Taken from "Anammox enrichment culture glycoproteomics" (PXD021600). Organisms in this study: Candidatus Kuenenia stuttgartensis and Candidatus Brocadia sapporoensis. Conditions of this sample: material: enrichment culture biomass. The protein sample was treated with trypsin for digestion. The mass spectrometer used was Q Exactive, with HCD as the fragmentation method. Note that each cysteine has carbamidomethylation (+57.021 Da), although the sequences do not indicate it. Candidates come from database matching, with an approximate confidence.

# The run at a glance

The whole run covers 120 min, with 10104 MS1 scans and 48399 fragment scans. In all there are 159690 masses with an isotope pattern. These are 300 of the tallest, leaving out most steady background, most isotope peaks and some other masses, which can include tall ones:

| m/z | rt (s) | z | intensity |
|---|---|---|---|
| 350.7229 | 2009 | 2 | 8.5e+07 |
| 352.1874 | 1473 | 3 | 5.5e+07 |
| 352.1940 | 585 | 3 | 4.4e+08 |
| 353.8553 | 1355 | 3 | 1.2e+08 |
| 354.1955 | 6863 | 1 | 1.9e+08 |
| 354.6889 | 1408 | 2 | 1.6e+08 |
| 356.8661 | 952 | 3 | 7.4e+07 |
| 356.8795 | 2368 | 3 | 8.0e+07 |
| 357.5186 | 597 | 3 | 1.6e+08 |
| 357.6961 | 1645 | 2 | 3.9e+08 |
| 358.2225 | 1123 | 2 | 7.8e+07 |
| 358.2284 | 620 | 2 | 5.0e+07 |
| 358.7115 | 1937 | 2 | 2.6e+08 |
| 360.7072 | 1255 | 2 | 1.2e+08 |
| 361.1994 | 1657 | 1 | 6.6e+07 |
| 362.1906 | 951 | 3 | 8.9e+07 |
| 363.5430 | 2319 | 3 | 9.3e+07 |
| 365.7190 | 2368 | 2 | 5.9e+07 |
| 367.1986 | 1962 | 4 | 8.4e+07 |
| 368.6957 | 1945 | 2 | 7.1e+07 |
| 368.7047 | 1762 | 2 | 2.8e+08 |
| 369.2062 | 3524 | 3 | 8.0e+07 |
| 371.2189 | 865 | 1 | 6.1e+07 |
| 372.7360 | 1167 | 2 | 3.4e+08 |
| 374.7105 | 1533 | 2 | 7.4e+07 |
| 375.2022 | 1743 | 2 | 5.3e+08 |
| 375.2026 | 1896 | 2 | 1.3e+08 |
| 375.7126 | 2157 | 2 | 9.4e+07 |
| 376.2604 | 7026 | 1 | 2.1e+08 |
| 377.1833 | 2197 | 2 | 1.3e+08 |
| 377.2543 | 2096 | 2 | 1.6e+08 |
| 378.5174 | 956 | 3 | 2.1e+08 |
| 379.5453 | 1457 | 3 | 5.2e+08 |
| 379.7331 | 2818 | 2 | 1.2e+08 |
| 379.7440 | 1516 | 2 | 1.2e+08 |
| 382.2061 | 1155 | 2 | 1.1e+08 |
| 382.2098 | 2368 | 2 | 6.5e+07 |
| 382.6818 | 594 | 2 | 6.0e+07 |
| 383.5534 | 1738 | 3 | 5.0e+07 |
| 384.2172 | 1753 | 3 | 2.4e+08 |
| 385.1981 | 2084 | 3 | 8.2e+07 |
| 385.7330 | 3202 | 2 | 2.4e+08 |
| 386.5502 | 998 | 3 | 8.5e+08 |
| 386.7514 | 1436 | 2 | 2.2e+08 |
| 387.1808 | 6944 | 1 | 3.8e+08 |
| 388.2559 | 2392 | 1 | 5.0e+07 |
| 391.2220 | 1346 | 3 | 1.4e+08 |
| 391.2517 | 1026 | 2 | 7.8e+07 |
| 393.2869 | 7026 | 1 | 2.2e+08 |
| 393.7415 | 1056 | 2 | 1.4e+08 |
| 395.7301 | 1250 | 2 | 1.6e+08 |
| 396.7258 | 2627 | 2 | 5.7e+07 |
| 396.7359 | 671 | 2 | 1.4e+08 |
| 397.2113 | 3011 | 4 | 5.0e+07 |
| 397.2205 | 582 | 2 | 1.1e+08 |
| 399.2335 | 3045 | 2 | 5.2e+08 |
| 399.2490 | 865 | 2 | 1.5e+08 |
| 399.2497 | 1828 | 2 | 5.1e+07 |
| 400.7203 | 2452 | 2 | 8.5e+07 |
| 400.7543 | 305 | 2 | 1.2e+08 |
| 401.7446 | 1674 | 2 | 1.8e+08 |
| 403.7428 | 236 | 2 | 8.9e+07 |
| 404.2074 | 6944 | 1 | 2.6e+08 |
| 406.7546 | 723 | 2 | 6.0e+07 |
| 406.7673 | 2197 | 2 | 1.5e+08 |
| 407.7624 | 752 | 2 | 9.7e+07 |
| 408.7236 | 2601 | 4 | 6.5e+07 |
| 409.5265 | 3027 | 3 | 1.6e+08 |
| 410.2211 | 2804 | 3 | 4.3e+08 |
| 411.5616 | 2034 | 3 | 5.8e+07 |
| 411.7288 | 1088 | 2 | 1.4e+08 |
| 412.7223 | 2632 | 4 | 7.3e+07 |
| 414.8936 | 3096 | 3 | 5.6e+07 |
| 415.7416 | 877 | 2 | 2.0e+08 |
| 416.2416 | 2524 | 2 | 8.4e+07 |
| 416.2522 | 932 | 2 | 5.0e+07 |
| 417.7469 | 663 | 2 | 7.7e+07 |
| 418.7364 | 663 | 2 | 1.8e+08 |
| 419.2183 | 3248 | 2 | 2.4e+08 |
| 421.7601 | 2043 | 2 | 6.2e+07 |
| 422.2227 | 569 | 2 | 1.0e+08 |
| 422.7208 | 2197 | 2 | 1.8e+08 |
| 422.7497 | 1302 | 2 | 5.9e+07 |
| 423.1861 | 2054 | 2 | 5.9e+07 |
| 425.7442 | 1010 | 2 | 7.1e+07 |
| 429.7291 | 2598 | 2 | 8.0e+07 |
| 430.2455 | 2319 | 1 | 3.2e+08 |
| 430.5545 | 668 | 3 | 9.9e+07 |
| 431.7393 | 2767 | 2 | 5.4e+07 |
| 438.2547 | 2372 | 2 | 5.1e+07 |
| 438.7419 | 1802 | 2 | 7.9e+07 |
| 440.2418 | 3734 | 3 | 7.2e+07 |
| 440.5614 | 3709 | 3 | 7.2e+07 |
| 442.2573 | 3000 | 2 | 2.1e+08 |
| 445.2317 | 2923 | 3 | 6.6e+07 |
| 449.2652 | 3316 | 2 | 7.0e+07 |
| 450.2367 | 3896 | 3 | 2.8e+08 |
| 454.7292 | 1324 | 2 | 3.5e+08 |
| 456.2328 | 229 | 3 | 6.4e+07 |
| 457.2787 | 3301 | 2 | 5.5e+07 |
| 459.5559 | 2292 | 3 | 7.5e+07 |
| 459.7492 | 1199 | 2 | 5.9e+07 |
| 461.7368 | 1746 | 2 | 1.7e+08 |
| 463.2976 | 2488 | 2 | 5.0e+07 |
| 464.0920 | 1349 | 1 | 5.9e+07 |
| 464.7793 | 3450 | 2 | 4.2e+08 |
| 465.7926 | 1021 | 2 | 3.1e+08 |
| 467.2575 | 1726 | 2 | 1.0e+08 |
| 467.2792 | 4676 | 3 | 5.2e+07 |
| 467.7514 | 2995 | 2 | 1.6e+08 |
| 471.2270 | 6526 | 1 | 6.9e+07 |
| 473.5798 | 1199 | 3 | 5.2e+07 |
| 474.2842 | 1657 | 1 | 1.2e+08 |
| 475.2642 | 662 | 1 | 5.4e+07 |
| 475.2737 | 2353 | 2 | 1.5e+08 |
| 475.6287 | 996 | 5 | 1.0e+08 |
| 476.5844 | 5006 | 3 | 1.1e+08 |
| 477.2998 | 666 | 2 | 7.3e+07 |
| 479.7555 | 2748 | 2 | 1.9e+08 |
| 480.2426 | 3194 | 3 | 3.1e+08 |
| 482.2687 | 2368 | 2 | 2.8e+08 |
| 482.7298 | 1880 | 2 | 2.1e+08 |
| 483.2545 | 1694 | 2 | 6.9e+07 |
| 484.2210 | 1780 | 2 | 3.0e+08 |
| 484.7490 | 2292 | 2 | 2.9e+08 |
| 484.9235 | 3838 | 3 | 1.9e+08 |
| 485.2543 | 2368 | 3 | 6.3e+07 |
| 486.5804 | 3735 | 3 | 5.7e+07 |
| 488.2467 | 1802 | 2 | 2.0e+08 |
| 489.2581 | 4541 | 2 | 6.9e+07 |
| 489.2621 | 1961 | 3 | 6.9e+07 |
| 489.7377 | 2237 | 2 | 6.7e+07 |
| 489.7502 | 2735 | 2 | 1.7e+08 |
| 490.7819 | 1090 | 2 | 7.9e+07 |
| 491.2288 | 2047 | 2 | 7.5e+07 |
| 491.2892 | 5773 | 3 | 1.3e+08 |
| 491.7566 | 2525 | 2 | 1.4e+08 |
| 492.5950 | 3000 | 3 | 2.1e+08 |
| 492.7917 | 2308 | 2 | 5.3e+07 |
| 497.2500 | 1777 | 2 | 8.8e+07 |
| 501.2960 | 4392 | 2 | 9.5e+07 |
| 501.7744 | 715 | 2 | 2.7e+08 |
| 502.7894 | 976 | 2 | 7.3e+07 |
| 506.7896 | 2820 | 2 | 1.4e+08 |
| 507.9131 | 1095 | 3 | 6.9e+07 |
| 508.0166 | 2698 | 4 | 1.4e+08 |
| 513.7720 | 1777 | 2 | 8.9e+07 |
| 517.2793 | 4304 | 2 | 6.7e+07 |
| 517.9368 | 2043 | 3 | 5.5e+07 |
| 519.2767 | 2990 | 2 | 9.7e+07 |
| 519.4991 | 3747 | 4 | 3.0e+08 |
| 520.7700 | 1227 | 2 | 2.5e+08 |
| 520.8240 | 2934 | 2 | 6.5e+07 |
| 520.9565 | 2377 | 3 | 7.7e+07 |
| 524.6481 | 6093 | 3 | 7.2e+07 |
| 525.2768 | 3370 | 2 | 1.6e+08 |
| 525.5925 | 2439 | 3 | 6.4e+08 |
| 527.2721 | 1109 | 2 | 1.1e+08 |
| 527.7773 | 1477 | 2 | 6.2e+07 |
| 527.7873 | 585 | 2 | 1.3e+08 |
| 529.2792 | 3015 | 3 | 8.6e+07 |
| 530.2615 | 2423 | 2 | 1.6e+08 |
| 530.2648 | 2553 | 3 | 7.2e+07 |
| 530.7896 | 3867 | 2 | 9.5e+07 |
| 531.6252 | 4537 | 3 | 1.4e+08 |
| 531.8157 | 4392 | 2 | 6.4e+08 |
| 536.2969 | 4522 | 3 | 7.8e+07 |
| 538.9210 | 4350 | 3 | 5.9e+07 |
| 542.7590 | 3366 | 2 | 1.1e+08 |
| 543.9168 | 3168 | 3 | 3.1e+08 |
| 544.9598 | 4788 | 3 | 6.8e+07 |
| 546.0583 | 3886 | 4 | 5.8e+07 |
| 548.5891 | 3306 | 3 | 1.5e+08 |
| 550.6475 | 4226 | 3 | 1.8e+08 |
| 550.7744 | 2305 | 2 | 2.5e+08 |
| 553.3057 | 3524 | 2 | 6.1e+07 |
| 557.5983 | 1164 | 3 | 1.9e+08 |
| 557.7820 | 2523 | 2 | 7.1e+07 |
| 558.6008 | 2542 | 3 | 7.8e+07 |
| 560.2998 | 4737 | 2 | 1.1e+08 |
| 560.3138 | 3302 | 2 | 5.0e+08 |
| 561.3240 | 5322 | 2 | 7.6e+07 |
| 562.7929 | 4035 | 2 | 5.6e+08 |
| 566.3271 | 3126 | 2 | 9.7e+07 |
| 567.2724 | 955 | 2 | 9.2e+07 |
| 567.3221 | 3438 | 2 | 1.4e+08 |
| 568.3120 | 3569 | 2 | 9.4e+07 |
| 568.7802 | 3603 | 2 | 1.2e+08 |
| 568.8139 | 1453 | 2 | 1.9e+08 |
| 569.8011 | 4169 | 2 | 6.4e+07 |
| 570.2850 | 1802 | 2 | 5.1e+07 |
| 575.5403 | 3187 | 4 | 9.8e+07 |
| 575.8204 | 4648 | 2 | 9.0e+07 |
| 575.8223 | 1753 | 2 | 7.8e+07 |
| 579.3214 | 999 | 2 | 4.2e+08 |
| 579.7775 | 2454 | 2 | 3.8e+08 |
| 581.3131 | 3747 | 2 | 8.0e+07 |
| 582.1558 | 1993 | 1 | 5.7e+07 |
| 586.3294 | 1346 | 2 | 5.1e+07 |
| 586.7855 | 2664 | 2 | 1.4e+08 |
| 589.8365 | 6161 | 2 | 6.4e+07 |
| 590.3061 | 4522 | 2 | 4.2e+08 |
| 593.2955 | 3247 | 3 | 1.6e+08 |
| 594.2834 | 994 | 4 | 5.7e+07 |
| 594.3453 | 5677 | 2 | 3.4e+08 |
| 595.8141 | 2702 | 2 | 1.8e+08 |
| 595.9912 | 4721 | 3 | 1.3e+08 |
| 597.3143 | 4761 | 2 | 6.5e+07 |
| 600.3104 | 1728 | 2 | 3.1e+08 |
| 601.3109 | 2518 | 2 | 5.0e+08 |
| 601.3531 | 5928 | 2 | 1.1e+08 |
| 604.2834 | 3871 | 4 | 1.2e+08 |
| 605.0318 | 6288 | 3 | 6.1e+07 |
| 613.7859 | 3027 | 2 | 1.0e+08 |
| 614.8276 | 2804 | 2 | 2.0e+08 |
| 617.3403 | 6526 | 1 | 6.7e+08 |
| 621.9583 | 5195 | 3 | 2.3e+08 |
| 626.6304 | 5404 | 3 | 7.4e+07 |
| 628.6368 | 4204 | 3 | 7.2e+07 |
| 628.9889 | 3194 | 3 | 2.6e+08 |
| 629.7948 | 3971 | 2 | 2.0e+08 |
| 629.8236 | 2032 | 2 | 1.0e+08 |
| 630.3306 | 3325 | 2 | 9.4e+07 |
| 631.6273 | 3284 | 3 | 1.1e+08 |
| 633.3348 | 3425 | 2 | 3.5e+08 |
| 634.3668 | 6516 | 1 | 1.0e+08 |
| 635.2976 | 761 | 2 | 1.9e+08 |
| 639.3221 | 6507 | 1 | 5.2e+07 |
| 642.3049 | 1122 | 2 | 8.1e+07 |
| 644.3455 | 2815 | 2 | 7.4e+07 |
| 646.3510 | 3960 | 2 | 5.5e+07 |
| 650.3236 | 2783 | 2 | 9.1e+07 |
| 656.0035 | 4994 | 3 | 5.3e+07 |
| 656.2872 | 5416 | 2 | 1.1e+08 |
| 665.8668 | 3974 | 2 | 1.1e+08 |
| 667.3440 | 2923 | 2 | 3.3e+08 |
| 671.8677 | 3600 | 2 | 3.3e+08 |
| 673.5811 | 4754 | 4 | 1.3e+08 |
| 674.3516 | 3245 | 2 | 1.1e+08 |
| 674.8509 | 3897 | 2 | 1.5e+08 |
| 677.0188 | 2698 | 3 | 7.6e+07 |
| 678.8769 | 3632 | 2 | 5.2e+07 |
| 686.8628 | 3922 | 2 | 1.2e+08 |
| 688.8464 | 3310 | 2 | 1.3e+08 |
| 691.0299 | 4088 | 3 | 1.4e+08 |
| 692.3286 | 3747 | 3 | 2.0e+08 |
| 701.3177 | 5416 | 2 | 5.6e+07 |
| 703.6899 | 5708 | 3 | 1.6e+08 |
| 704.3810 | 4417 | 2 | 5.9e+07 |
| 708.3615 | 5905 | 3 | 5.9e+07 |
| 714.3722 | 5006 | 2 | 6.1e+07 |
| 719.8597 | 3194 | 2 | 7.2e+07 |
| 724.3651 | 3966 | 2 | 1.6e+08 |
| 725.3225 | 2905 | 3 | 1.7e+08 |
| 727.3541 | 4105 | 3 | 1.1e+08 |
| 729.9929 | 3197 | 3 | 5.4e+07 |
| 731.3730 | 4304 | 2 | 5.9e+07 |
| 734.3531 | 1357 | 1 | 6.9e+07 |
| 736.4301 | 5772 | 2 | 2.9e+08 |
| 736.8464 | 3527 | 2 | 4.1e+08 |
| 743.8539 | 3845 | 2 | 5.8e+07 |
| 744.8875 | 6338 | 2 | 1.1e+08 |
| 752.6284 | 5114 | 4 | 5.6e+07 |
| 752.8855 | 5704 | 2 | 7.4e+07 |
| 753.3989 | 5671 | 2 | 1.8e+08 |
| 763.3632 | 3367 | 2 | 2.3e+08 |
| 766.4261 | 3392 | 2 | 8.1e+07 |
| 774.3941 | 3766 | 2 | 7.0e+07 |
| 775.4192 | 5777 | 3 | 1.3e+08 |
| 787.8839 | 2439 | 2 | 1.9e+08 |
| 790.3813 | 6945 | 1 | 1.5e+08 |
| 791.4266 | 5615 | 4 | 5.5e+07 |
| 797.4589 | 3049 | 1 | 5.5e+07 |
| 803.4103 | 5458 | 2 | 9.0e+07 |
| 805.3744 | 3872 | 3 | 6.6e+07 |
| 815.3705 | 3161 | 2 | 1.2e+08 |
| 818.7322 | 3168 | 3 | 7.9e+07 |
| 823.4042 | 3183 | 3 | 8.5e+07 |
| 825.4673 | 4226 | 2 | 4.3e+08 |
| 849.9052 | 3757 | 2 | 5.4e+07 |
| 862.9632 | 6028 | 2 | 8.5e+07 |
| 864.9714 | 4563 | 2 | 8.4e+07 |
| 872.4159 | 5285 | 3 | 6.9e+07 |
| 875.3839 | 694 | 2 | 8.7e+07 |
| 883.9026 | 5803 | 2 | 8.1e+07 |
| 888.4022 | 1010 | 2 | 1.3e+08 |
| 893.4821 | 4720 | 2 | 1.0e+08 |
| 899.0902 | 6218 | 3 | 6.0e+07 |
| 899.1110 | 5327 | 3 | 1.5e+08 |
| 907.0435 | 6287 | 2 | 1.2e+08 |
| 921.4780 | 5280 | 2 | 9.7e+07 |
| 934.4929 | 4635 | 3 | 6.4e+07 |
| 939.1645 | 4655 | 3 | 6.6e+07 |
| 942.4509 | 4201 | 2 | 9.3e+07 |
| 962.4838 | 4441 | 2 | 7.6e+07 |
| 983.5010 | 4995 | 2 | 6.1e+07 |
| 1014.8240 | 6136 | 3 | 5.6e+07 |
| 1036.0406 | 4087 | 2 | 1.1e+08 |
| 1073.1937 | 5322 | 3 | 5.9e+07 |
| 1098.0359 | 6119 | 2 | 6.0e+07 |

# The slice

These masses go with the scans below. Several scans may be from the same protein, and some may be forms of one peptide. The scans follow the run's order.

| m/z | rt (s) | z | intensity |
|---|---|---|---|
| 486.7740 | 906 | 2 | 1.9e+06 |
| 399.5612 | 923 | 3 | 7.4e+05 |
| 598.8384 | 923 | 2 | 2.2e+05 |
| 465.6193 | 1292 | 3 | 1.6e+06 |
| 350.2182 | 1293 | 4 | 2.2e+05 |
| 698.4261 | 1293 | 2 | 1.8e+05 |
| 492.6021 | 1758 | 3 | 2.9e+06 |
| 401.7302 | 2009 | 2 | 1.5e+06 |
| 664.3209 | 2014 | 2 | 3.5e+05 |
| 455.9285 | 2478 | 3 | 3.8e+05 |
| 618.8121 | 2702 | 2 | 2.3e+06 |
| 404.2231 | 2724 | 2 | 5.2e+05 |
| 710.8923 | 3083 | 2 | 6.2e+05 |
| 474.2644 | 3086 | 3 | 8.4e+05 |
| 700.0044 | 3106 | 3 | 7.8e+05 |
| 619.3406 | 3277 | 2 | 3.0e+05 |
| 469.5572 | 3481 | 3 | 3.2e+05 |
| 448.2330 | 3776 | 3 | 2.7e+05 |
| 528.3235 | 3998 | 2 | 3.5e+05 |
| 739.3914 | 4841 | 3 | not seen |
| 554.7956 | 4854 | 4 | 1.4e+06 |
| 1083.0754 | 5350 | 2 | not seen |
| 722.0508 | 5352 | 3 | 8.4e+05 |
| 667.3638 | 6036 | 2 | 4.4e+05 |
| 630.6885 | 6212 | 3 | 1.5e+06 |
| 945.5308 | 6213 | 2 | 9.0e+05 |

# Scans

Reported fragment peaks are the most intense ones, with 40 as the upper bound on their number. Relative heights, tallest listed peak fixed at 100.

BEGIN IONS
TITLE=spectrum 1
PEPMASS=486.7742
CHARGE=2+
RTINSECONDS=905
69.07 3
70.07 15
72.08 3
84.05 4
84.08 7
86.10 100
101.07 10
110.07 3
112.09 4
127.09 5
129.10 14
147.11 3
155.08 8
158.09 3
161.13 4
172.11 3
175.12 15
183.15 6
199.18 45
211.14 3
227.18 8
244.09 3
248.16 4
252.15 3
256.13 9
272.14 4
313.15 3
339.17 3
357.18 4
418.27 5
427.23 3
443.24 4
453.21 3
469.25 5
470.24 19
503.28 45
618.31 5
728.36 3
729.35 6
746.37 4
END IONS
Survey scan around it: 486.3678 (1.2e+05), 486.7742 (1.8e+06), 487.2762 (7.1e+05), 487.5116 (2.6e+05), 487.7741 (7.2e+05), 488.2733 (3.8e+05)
Peptide matches: {"IIQDPGTTK": "99%"}
Identified fragments:
- immonium P, 70.07
- immonium Q-NH3, 84.05
- immonium K-NH3, 84.08
- immonium L/I, 86.10
- immonium Q, 101.07
- int PG-CO, 127.09
- y1-H2O, 129.10
- y1, 147.11
- int PG, 155.08
- a2, 199.18
- b2, 227.18
- int QD, 244.09
- y2, 248.16
- y5^2, 252.15
- int PGT, 256.13
- int IQD, 357.18
- y5, 503.28
- y6, 618.31
- y7-H2O, 728.36
- y7-NH3, 729.35
- y7, 746.37

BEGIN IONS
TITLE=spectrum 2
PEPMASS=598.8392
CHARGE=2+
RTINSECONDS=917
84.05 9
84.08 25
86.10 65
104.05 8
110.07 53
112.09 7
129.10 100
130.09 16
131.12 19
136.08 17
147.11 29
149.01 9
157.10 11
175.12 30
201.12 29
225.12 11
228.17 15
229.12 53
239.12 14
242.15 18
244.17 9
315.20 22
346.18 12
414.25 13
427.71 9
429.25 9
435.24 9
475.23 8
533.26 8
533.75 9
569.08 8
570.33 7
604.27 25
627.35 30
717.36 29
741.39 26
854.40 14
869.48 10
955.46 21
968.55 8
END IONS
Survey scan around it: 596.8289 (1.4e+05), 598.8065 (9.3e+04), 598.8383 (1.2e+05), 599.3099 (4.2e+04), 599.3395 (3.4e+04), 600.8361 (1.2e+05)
Peptide matches: {"VEVKNPTNPAK": "99%"}
Identified fragments:
- immonium E-H2O, 84.05
- immonium K-NH3, 84.08
- y1-H2O, 129.10
- y1-NH3, 130.09
- y1, 147.11
- a2, 201.12
- b2, 229.12
- y3, 315.20
- y4, 429.25
- y8^2, 435.24
- b5, 570.33
- y6, 627.35
- y7, 741.39
- y8, 869.48
- y9, 968.55
Apparently also in the isolation window: IQTHIEEGNR, charge 2, m/z 598.81; its peaks: y1 175.12, b2 242.15, y3 346.18, y4 475.23, y5 604.27, y6 717.36, y8 955.46

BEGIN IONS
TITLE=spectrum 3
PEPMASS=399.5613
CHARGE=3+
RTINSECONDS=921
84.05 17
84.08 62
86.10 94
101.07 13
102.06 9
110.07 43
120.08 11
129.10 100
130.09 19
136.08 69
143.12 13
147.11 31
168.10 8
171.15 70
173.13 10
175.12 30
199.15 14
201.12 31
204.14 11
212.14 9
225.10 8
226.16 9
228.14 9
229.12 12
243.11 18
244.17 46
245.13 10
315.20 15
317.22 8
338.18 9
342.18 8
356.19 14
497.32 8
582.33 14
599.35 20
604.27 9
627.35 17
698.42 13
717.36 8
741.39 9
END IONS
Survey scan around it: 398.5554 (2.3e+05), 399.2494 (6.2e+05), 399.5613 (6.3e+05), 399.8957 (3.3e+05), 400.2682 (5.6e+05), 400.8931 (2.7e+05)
Same neutral mass as scan 2, in a different charge state and at about the same time. The peaks in common include scan 2's b2, y1, y3, y6 and y7.
Peptide matches: {"VEVKNPTNPAK": "85%", "something unlisted": "15%"}
Identified fragments:
- immonium E-H2O, 84.05
- immonium K-NH3, 84.08
- immonium E, 102.06
- y1-H2O, 129.10
- y1-NH3, 130.09
- y1, 147.11
- a2, 201.12
- b2, 229.12
- y3, 315.20
- y6, 627.35
- y7, 741.39

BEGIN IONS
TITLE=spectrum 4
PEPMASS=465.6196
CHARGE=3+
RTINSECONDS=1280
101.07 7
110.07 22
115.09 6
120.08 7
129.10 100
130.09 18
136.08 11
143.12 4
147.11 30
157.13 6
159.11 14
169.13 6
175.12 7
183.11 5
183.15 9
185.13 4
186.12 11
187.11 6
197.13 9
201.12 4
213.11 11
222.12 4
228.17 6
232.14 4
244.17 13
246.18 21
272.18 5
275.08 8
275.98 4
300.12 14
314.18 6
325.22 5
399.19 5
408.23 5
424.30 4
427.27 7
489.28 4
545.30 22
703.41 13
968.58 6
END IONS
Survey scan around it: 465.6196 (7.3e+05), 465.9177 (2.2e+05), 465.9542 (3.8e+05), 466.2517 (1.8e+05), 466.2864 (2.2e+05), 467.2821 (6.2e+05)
Peptide matches: {"IGKQPVKVPSDVK": "90%"}
Identified fragments:
- immonium Q, 101.07
- y1-H2O, 129.10
- y1-NH3, 130.09
- a2, 143.12
- y1, 147.11
- y2-H2O, 228.17
- y2, 246.18
- int PSD, 300.12
- int GKQ, 314.18
- int PVK, 325.22
- int VPSD, 399.19
- int PVKV, 424.30
- b4, 427.27
- y5, 545.30
- y9, 968.58

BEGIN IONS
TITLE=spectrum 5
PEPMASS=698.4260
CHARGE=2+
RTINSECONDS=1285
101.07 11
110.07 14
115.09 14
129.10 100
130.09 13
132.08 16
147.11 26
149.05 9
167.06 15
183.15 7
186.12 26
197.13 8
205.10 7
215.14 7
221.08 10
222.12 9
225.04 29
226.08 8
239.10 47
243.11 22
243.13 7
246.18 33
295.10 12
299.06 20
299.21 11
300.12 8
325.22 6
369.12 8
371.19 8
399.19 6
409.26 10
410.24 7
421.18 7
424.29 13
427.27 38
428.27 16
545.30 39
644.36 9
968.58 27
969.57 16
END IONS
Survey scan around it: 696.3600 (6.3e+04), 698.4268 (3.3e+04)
Peptide matches: {"IGKQPVKVPSDVK isolated at M+1": "99%"}
Identified fragments:
- immonium Q, 101.07
- y1-H2O, 129.10
- y1-NH3, 130.09
- y1, 147.11
- y2, 246.18
- b3, 299.21
- int PSD, 300.12
- int PVK, 325.22
- int VPSD, 399.19
- b4-H2O, 409.26
- b4-NH3, 410.24
- int PVKV, 424.29
- b4, 427.27
- y5, 545.30
- y9, 968.58

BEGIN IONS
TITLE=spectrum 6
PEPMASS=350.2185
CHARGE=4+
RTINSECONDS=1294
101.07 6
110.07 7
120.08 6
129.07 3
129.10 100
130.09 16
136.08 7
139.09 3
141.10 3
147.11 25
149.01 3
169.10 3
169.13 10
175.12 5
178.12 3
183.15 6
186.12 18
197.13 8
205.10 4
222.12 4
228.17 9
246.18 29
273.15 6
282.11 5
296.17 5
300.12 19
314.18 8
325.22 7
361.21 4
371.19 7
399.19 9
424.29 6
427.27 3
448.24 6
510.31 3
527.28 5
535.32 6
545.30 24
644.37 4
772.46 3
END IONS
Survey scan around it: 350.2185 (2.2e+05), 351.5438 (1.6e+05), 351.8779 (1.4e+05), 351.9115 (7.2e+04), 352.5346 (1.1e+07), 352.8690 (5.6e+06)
Peptide matches: {"IGKQPVKVPSDVK isolated at M+3": "99%"}
Identified fragments:
- immonium Q, 101.07
- y1-H2O, 129.10
- y1-NH3, 130.09
- b3-H2O^2, 141.10
- y1, 147.11
- y2-H2O, 228.17
- y2, 246.18
- y5^2, 273.15
- int PSD-H2O, 282.11
- int PSD, 300.12
- int GKQ, 314.18
- int PVK, 325.22
- y3, 361.21
- int VPSD, 399.19
- int PVKV, 424.29
- b4, 427.27
- y4, 448.24
- y5-H2O, 527.28
- y5, 545.30
- y6, 644.37
- y7, 772.46

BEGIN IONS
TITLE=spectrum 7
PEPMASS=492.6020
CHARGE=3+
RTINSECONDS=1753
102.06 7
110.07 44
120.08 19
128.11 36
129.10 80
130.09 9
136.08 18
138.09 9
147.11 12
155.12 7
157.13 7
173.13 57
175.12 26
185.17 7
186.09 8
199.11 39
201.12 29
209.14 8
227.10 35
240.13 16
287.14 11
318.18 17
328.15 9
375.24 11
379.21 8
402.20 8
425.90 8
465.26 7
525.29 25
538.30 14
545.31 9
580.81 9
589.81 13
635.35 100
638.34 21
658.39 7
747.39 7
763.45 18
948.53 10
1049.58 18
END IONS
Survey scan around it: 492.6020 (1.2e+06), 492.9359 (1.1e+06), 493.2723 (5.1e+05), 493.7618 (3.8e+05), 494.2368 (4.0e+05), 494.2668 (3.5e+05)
Peptide matches: {"VTPETGQKPYSLR": "99%"}
Identified fragments:
- immonium E, 102.06
- immonium Y, 136.08
- a2, 173.13
- y1, 175.12
- int GQ, 186.09
- int TP, 199.11
- b2, 201.12
- int PE, 227.10
- int TGQ, 287.14
- y5^2, 318.18
- int TPE, 328.15
- y3, 375.24
- y11^3, 425.90
- y9^2, 525.29
- y4, 538.30
- y10-H2O^2, 580.81
- y10^2, 589.81
- y5, 635.35
- y11^2, 638.34
- y6, 763.45
- y8, 948.53
- y9, 1049.58

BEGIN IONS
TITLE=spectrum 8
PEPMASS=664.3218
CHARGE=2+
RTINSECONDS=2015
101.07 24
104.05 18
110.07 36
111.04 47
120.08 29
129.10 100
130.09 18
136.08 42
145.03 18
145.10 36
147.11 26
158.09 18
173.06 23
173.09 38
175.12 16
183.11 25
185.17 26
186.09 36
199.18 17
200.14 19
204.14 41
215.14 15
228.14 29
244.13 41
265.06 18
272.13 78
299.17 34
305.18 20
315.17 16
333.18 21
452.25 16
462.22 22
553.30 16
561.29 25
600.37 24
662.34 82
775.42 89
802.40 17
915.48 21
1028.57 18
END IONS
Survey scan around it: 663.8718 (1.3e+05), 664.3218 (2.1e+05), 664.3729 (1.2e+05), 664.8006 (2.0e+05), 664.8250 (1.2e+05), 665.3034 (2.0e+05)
Peptide matches: {"INSSQNMTFTGK": "99%"}
Identified fragments:
- immonium Q, 101.07
- immonium M, 104.05
- immonium F, 120.08
- y1-H2O, 129.10
- y1-NH3, 130.09
- y1, 147.11
- a2, 200.14
- y2, 204.14
- b2, 228.14
- y3, 305.18
- b3, 315.17
- y4, 452.25
- y5, 553.30

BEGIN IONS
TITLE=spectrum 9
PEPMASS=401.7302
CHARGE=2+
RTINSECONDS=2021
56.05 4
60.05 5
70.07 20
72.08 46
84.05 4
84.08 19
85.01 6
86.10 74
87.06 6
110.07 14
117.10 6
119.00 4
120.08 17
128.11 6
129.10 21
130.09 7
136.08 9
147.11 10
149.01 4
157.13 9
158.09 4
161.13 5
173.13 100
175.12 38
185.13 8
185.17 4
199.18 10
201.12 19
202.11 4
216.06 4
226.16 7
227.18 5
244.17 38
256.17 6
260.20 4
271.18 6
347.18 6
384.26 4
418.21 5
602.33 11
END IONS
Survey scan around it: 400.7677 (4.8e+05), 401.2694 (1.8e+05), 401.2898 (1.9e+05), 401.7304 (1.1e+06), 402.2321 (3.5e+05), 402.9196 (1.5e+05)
Peptide matches: no reliable match

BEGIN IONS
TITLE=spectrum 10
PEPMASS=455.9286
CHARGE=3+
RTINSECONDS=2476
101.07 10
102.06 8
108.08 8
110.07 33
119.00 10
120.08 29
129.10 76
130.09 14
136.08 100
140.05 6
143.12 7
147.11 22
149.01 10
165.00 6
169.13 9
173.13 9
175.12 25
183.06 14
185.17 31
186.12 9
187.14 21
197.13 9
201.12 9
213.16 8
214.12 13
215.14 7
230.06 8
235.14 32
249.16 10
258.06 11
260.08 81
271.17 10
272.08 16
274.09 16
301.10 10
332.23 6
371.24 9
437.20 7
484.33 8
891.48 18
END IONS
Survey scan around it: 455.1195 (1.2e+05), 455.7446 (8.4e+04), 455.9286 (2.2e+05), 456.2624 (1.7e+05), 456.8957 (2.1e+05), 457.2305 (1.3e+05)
Peptide matches: {"VLYVTDETLGKK": "90%"}
Identified fragments:
- immonium E, 102.06
- y1-H2O, 129.10
- y1-NH3, 130.09
- immonium Y, 136.08
- y1, 147.11
- a2, 185.17
- b2, 213.16
- y3, 332.23
- y8, 891.48

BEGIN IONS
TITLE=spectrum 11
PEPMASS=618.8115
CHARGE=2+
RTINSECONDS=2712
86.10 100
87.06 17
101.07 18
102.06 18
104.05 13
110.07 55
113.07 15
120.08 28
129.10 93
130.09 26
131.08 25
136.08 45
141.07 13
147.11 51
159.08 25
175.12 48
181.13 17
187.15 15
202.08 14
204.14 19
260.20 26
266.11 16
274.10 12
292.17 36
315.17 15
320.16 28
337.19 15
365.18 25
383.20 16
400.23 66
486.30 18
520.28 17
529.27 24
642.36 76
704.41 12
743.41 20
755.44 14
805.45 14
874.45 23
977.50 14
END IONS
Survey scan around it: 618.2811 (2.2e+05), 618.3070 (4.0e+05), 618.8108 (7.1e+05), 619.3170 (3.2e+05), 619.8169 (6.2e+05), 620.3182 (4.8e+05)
Peptide matches: {"ASTGDTAIMEIK": "99%"}
Identified fragments:
- immonium L/I, 86.10
- immonium E, 102.06
- immonium M, 104.05
- y1-H2O, 129.10
- y1-NH3, 130.09
- a2, 131.08
- b2-H2O, 141.07
- y1, 147.11
- b2, 159.08
- y2, 260.20
- int TGD, 274.10
- y4, 520.28
- y6, 704.41
- y7, 805.45
- y9, 977.50

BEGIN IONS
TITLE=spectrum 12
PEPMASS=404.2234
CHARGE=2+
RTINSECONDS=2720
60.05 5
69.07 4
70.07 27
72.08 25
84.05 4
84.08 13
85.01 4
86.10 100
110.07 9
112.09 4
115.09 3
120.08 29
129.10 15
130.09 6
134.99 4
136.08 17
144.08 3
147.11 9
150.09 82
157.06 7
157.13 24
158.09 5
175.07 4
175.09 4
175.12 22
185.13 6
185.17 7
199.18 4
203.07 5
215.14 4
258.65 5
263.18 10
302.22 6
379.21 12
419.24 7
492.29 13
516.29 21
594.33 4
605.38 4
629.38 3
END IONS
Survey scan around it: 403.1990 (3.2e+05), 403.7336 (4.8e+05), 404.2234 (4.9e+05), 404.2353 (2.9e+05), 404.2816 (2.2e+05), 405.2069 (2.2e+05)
Peptide matches: {"SDIIGFR": "95%"}
Identified fragments:
- a1, 60.05
- immonium L/I, 86.10
- immonium R-NH3, 112.09
- immonium F, 120.08
- y1-NH3, 158.09
- a2, 175.07
- y1, 175.12
- b2, 203.07
- y3, 379.21
- y4, 492.29
- y5, 605.38

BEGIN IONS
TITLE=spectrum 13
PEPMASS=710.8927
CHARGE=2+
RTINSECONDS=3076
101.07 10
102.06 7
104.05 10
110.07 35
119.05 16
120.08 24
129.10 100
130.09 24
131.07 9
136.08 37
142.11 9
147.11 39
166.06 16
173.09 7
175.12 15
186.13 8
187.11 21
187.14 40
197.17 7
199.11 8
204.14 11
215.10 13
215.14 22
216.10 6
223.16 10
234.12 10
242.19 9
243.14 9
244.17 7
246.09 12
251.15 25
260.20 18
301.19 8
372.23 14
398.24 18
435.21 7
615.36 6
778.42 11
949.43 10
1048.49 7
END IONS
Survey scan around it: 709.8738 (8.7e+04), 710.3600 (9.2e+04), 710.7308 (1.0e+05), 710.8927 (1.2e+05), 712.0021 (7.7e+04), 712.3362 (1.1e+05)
Peptide matches: {"KLDEYANDVIIK": "90%"}
Identified fragments:
- immonium E, 102.06
- y1-H2O, 129.10
- y1-NH3, 130.09
- immonium Y, 136.08
- y1, 147.11
- b2, 242.19
- y2, 260.20
- b8, 949.43
- b9, 1048.49

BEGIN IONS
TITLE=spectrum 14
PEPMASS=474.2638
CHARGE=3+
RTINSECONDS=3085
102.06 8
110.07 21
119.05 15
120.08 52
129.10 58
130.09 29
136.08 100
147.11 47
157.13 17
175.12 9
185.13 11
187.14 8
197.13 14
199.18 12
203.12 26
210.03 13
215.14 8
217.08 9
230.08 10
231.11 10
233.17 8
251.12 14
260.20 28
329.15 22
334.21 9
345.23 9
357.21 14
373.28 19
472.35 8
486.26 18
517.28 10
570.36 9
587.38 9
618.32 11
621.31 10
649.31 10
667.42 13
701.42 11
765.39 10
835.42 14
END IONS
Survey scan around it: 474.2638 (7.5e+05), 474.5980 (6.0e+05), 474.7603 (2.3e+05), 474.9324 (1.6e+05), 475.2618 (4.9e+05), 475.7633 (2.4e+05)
Peptide matches: {"KLDEYANDVIIK": "99%"}
Identified fragments:
- immonium E, 102.06
- y1-H2O, 129.10
- y1-NH3, 130.09
- immonium Y, 136.08
- y1, 147.11
- y3^2, 187.14
- int ND, 230.08
- y2, 260.20
- int NDV, 329.15
- b3, 357.21
- y3, 373.28
- y4, 472.35
- b4, 486.26
- y5, 587.38
- y6, 701.42
Apparently also in the isolation window: LAFTGDLGR, charge 2, m/z 475.26; its peaks: y1 175.12, b2 185.13, y3 345.23, y5 517.28, y6 618.32, y7 765.39

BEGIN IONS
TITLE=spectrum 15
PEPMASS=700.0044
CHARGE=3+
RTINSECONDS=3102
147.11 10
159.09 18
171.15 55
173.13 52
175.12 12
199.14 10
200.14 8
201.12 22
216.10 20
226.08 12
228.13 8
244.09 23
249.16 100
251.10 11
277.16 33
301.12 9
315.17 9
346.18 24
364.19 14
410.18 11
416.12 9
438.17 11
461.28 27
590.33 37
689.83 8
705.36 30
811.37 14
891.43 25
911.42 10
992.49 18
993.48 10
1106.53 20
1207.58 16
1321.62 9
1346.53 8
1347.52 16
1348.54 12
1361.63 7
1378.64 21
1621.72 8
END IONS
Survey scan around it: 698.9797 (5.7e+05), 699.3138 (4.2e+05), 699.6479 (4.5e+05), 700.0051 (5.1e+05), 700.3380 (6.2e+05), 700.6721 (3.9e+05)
Peptide matches: {"IYSINEGNTNTWDEGTRK": "99%"}
Identified fragments:
- y1, 147.11
- immonium W, 159.09
- int SI-CO, 173.13
- int IN-CO, 200.14
- int SI, 201.12
- int NT, 216.10
- int NE-H2O, 226.08
- int IN, 228.13
- int NE, 244.09
- a2, 249.16
- int YS, 251.10
- b2, 277.16
- int NEG, 301.12
- int SIN, 315.17
- b3-H2O, 346.18
- b3, 364.19
- y4, 461.28
- y5, 590.33
- y12^2, 689.83
- y6, 705.36
- y14^2, 811.37
- b8, 891.43
- y16^2, 911.42
- b9, 992.49
- b10, 1106.53
- b11, 1207.58
- y11, 1321.62
- y12-NH3, 1361.63
- y12, 1378.64
- y14, 1621.72

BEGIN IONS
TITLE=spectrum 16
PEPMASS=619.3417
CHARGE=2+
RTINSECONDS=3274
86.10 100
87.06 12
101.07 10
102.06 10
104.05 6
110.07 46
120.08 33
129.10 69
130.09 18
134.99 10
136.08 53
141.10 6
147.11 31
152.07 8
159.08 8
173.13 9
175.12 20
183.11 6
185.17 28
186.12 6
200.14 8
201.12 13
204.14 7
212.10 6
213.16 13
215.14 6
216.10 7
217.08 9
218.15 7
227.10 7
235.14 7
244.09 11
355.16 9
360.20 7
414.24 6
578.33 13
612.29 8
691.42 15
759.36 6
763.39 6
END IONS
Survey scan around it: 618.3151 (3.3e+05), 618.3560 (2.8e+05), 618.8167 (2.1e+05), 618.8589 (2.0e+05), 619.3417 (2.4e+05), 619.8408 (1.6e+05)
Against scan 10, the neutral mass is about 128.10 Da lighter. Shared peaks include scan 10's b2 and y1. Moved by the same mass: that scan's y3 to 204.14 (y2 here), y8 to 763.39 (y7 here).
Peptide matches: {"VLYVTDETLGK": "90%"}
Identified fragments:
- immonium L/I, 86.10
- immonium E, 102.06
- y1-H2O, 129.10
- y1-NH3, 130.09
- immonium Y, 136.08
- y1, 147.11
- a2, 185.17
- y2-H2O, 186.12
- y2, 204.14
- b2, 213.16
- y7, 763.39

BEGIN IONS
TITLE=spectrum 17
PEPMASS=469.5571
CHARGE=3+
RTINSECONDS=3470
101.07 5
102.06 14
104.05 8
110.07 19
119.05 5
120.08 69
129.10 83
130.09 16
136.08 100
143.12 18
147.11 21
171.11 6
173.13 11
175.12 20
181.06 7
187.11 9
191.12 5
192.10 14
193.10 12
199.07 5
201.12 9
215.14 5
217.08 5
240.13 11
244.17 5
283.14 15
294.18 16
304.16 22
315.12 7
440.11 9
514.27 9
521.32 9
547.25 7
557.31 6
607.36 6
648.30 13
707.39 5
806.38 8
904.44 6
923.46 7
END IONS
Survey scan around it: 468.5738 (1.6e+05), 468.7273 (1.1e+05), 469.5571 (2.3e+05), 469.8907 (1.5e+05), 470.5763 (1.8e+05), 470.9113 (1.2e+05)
Peptide matches: {"EDVEKYEGYFK": "80%", "something unlisted": "20%"}
Identified fragments:
- a1, 102.06
- immonium F, 120.08
- y1-H2O, 129.10
- y1-NH3, 130.09
- immonium Y, 136.08
- y1, 147.11
- a2, 217.08
- y2, 294.18
- y4, 514.27
- y6, 806.38

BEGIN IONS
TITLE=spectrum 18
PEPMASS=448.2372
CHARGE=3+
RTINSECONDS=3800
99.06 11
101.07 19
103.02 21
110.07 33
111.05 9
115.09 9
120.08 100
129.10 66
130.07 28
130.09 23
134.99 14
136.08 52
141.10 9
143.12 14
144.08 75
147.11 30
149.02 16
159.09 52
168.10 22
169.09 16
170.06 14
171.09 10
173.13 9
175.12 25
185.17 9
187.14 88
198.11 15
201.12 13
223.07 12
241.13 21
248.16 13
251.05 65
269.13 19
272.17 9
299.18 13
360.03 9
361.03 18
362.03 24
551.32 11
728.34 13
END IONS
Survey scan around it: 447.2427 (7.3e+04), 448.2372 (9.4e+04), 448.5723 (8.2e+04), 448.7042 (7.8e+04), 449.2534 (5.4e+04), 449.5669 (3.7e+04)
Peptide matches: {"TIWTIWNSHGK": "50%", "something unlisted": "50%"}
Identified fragments:
- immonium H, 110.07
- y1-H2O, 129.10
- y1-NH3, 130.09
- y1, 147.11
- immonium W, 159.09
- a2, 187.14
- y6, 728.34

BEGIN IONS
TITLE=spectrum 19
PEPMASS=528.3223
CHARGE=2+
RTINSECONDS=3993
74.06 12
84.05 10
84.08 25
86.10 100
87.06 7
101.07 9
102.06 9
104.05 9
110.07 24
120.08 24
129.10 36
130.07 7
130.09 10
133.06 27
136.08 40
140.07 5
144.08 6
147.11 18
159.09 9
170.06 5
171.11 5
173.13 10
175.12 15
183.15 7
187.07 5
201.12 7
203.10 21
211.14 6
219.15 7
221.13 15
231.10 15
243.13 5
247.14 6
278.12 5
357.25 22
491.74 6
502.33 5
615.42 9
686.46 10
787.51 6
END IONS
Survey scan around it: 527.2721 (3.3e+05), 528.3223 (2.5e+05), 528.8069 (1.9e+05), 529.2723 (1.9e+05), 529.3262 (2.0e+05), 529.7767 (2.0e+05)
Peptide matches: {"TEELLLPLK": "90%"}
Identified fragments:
- a1, 74.06
- immonium E-H2O, 84.05
- immonium K-NH3, 84.08
- immonium L/I, 86.10
- immonium E, 102.06
- y1-H2O, 129.10
- y1-NH3, 130.09
- y1, 147.11
- a2, 203.10
- b2, 231.10
- y3, 357.25

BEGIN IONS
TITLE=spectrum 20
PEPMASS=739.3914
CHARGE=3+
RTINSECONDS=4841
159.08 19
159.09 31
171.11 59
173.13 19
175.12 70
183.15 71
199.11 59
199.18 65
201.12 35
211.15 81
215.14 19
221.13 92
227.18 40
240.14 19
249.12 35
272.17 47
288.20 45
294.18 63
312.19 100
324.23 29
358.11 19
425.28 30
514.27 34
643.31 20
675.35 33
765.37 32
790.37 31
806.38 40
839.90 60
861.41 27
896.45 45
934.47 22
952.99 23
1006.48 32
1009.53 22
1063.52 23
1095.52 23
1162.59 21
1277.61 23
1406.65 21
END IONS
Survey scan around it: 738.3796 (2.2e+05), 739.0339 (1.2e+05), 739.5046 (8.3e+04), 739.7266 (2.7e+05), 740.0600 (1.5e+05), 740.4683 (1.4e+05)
Peptide matches: {"TPLIIGSKEDVEKYEGYFK": "99%"}
Identified fragments:
- a2, 171.11
- int PL-CO, 183.15
- b2, 199.11
- int LI-CO, 199.18
- int PL, 211.15
- int LI, 227.18
- y4-NH3^2, 249.12
- y2, 294.18
- b3, 312.19
- int PLI, 324.23
- b4, 425.28
- y4, 514.27
- y5, 643.31
- y6, 806.38
- y14^2, 839.90
- y15^2, 896.45
- y7, 934.47
- y16^2, 952.99
- y17^2, 1009.53
- y8, 1063.52
- y9, 1162.59
- y10, 1277.61
- y11, 1406.65

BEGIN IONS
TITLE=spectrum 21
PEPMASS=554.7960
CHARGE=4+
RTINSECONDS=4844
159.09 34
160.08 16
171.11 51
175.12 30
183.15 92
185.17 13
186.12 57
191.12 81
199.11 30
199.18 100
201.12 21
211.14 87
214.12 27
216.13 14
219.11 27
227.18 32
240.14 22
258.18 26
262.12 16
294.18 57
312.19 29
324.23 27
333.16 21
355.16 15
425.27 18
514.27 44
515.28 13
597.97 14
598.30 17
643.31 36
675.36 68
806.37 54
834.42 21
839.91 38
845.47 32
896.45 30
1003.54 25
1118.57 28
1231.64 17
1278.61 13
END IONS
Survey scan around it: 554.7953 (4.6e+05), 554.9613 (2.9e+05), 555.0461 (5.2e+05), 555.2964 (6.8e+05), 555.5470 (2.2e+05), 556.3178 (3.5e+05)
The same neutral mass as scan 20, at another charge and at about the same time. Recurring here: that scan's b2, b3, y2, y4, y5, y6, y14^2 and y15^2.
Peptide matches: {"TPLIIGSKEDVEKYEGYFK": "90%"}
Identified fragments:
- a2, 171.11
- b2, 199.11
- y2, 294.18
- b3, 312.19
- int PLI, 324.23
- y4, 514.27
- y15^3, 597.97
- y15^3 13C, 598.30
- y5, 643.31
- y6, 806.37
- y14^2, 839.91
- y15^2, 896.45
Apparently also in the isolation window: AFNVLDGTGISYLHR, charge 3, m/z 554.96; its peaks: y1 175.12, b2 219.11, b3 333.16, y5 675.36, y7 845.47, y9 1003.54, y10 1118.57, y11 1231.64

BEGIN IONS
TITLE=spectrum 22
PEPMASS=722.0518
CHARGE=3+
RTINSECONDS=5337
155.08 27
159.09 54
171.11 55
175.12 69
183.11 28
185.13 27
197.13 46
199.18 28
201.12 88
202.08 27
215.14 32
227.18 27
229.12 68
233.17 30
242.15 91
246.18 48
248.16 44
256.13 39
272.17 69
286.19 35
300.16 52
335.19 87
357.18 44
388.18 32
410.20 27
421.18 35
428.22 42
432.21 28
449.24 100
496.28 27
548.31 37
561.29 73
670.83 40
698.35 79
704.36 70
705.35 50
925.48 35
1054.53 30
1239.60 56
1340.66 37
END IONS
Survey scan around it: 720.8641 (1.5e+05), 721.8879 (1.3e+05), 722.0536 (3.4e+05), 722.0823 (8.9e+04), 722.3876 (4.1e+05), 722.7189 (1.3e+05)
Peptide matches: {"AGLADILGLTGQENIHGEEVK": "90%"}
Identified fragments:
- b3, 242.15
- y2, 246.18
- int LAD, 300.16
- int ENI, 357.18
- b5-H2O, 410.20
- b5, 428.22
- y5, 561.29
- y12^2, 670.83
- y6, 698.35
- y8, 925.48
- y9, 1054.53
- y11, 1239.60
- y12, 1340.66

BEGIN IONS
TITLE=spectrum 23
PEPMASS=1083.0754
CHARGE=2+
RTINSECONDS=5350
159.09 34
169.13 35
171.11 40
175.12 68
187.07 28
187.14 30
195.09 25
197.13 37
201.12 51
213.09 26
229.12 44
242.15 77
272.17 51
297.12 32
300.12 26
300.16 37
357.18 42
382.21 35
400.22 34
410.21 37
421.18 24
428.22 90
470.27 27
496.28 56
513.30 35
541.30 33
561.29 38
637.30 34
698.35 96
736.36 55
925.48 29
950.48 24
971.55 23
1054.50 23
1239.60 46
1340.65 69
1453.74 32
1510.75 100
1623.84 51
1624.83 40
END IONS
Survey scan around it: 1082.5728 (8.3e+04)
Peptide matches: {"AGLADILGLTGQENIHGEEVK isolated at M+1": "98%"}
Identified fragments:
- int GL, 171.11
- int AD, 187.07
- int HG, 195.09
- int DI-CO, 201.12
- int DI, 229.12
- b3, 242.15
- int LAD, 300.16
- int ENI, 357.18
- b5-H2O, 410.21
- b5, 428.22
- a6, 513.30
- b6, 541.30
- y5, 561.29
- y6, 698.35
- y8, 925.48
- y11, 1239.60
- y12, 1340.65
- y13, 1453.74
- y14, 1510.75
- y15, 1623.84

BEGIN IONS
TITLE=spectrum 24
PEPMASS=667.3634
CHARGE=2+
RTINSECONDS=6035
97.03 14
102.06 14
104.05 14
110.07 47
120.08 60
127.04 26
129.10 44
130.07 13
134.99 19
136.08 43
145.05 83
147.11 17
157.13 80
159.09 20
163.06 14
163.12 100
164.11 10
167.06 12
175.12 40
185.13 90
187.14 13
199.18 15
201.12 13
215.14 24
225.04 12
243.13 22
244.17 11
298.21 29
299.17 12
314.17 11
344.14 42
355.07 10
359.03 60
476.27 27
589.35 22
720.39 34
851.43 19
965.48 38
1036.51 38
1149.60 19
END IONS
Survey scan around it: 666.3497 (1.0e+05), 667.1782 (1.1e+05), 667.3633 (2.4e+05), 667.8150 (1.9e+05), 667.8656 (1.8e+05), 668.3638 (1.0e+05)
Peptide matches: {"ALLANMMIGIMR": "99%"}
Identified fragments:
- immonium M, 104.05
- a2, 157.13
- y1, 175.12
- b2, 185.13
- b3, 298.21
- int LAN, 299.17
- y4, 476.27
- y5, 589.35
- y6, 720.39
- y7, 851.43
- y8, 965.48
- y9, 1036.51
- y10, 1149.60

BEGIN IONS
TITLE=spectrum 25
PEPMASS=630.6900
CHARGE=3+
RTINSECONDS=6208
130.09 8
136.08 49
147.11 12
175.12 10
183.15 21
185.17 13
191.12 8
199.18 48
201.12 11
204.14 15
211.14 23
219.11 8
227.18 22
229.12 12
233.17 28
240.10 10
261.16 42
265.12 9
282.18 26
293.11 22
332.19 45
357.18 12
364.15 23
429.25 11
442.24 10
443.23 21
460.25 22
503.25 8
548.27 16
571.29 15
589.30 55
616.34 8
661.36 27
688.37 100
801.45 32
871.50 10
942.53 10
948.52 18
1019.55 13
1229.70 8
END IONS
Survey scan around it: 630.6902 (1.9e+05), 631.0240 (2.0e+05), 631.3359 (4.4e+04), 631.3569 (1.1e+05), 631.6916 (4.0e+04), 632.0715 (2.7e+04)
Peptide matches: {"LLYEAAPLAFIVEQAGGK": "99%"}
Identified fragments:
- y1-NH3, 130.09
- immonium Y, 136.08
- y1, 147.11
- int PL-CO, 183.15
- int AF-CO, 191.12
- a2, 199.18
- int VE-CO, 201.12
- y2, 204.14
- int PL, 211.14
- int AF, 219.11
- b2, 227.18
- int VE, 229.12
- y3, 261.16
- int YE-CO, 265.12
- int APL, 282.18
- int YE, 293.11
- y4, 332.19
- int VEQ, 357.18
- int YEA, 364.15
- int PLAF, 429.25
- y5-NH3, 443.23
- y5, 460.25
- y6-H2O, 571.29
- y6, 589.30
- b6, 661.36
- y7, 688.37
- y8, 801.45
- b8, 871.50
- b9, 942.53
- y9, 948.52
- y10, 1019.55
- y12, 1229.70

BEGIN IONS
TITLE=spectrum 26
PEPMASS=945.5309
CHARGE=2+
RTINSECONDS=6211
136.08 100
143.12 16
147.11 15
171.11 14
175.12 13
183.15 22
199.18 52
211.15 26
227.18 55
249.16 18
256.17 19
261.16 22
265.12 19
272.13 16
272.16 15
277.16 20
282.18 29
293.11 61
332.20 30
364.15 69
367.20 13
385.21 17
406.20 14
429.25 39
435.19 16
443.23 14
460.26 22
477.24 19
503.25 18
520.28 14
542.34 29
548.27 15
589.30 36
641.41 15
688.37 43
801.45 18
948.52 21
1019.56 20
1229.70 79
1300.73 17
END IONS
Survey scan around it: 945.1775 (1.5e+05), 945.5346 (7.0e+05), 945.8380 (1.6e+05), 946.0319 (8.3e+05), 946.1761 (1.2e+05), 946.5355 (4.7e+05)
The same neutral mass as scan 25, at another charge and at about the same time. The peaks in common include that scan's y4, y5, y6, y7, y8, y9, y10 and y12.
Peptide matches: {"LLYEAAPLAFIVEQAGGK": "99%"}
Identified fragments:
- immonium Y, 136.08
- y1, 147.11
- int PL-CO, 183.15
- a2, 199.18
- int PL, 211.15
- b2, 227.18
- int LY-CO, 249.16
- y3, 261.16
- int YE-CO, 265.12
- int EAA, 272.13
- int LY, 277.16
- int APL, 282.18
- int YE, 293.11
- y4, 332.20
- int YEA, 364.15
- int LYE, 406.20
- int PLAF, 429.25
- int YEAA, 435.19
- y5-NH3, 443.23
- y5, 460.26
- int LYEA, 477.24
- int PLAFI, 542.34
- y6, 589.30
- int PLAFIV, 641.41
- y7, 688.37
- y8, 801.45
- y9, 948.52
- y10, 1019.56
- y12, 1229.70
- y13, 1300.73

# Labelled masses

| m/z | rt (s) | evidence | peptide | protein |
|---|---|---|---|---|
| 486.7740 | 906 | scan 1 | IIQDPGTTK | RPL31 |
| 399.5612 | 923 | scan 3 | VEVKNPTNPAK | rplF |
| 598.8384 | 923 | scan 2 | VEVKNPTNPAK | rplF |
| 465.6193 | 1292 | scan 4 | IGKQPVKVPSDVK | rplF |
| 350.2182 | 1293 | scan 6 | IGKQPVKVPSDVK isolated at M+3 | rplF |
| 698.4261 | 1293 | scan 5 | IGKQPVKVPSDVK isolated at M+1 | rplF |
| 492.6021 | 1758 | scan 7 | VTPETGQKPYSLR | fbp |
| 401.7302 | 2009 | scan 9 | no label | - |
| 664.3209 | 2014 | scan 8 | INSSQNMTFTGK | dsbD |
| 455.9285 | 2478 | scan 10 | VLYVTDETLGKK | mtnA |
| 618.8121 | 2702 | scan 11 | ASTGDTAIMEIK | fbp |
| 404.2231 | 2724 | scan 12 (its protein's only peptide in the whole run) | SDIIGFR | sumf1 (rests on one peptide) |
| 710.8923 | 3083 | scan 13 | KLDEYANDVIIK | fbp |
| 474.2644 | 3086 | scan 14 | KLDEYANDVIIK | fbp |
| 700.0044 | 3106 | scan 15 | IYSINEGNTNTWDEGTRK | fbp |
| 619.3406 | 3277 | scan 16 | VLYVTDETLGK | mtnA |
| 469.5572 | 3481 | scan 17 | EDVEKYEGYFK (uncertain) | fbp, if the peptide is right |
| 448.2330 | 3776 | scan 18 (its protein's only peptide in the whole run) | TIWTIWNSHGK (only a guess) | aprB, if the peptide is right (rests on one peptide) |
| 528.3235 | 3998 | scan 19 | TEELLLPLK | dsbD |
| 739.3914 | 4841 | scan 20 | TPLIIGSKEDVEKYEGYFK | fbp |
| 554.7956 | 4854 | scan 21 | TPLIIGSKEDVEKYEGYFK | fbp |
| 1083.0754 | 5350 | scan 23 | AGLADILGLTGQENIHGEEVK isolated at M+1 | fbp |
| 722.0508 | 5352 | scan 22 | AGLADILGLTGQENIHGEEVK | fbp |
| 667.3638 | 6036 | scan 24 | ALLANMMIGIMR | rplF |
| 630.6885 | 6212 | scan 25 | LLYEAAPLAFIVEQAGGK | fbp |
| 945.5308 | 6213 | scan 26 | LLYEAAPLAFIVEQAGGK | fbp |

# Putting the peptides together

- Scans 2, 3, 4, 5, 6 and 24: 3 peptides of Large ribosomal subunit protein uL6 (rplF, Q1Q161, Kuenenia stuttgartiensis). These scans cover residues 4-16, 72-83 and 125-135 of its 186 residues.
- Scans 7, 11, 13, 14, 15, 20, 21, 22, 23, 25 and 26: 7 peptides of Fructose-1,6-bisphosphatase class 1 (fbp, Q1PYS0, Kuenenia stuttgartiensis). These scans cover residues 48-80, 207-224, 232-244, 281-310 and 318-336 of its 338 residues. Scan 17 may belong here too.
- Scans 8 and 19: 2 peptides of Cytochrome c-type biogenesis protein DsbD, protein-disulfide reductase (dsbD, A0A6G7GRW7, Kuenenia stuttgartiensis). These scans cover residues 143-163 of its 609 residues.
- Scans 10 and 16: 2 peptides of 5'-methylthioadenosine nucleosidase (mtnA, Q1Q1K1, Kuenenia stuttgartiensis). These scans cover residues 93-104 of its 257 residues.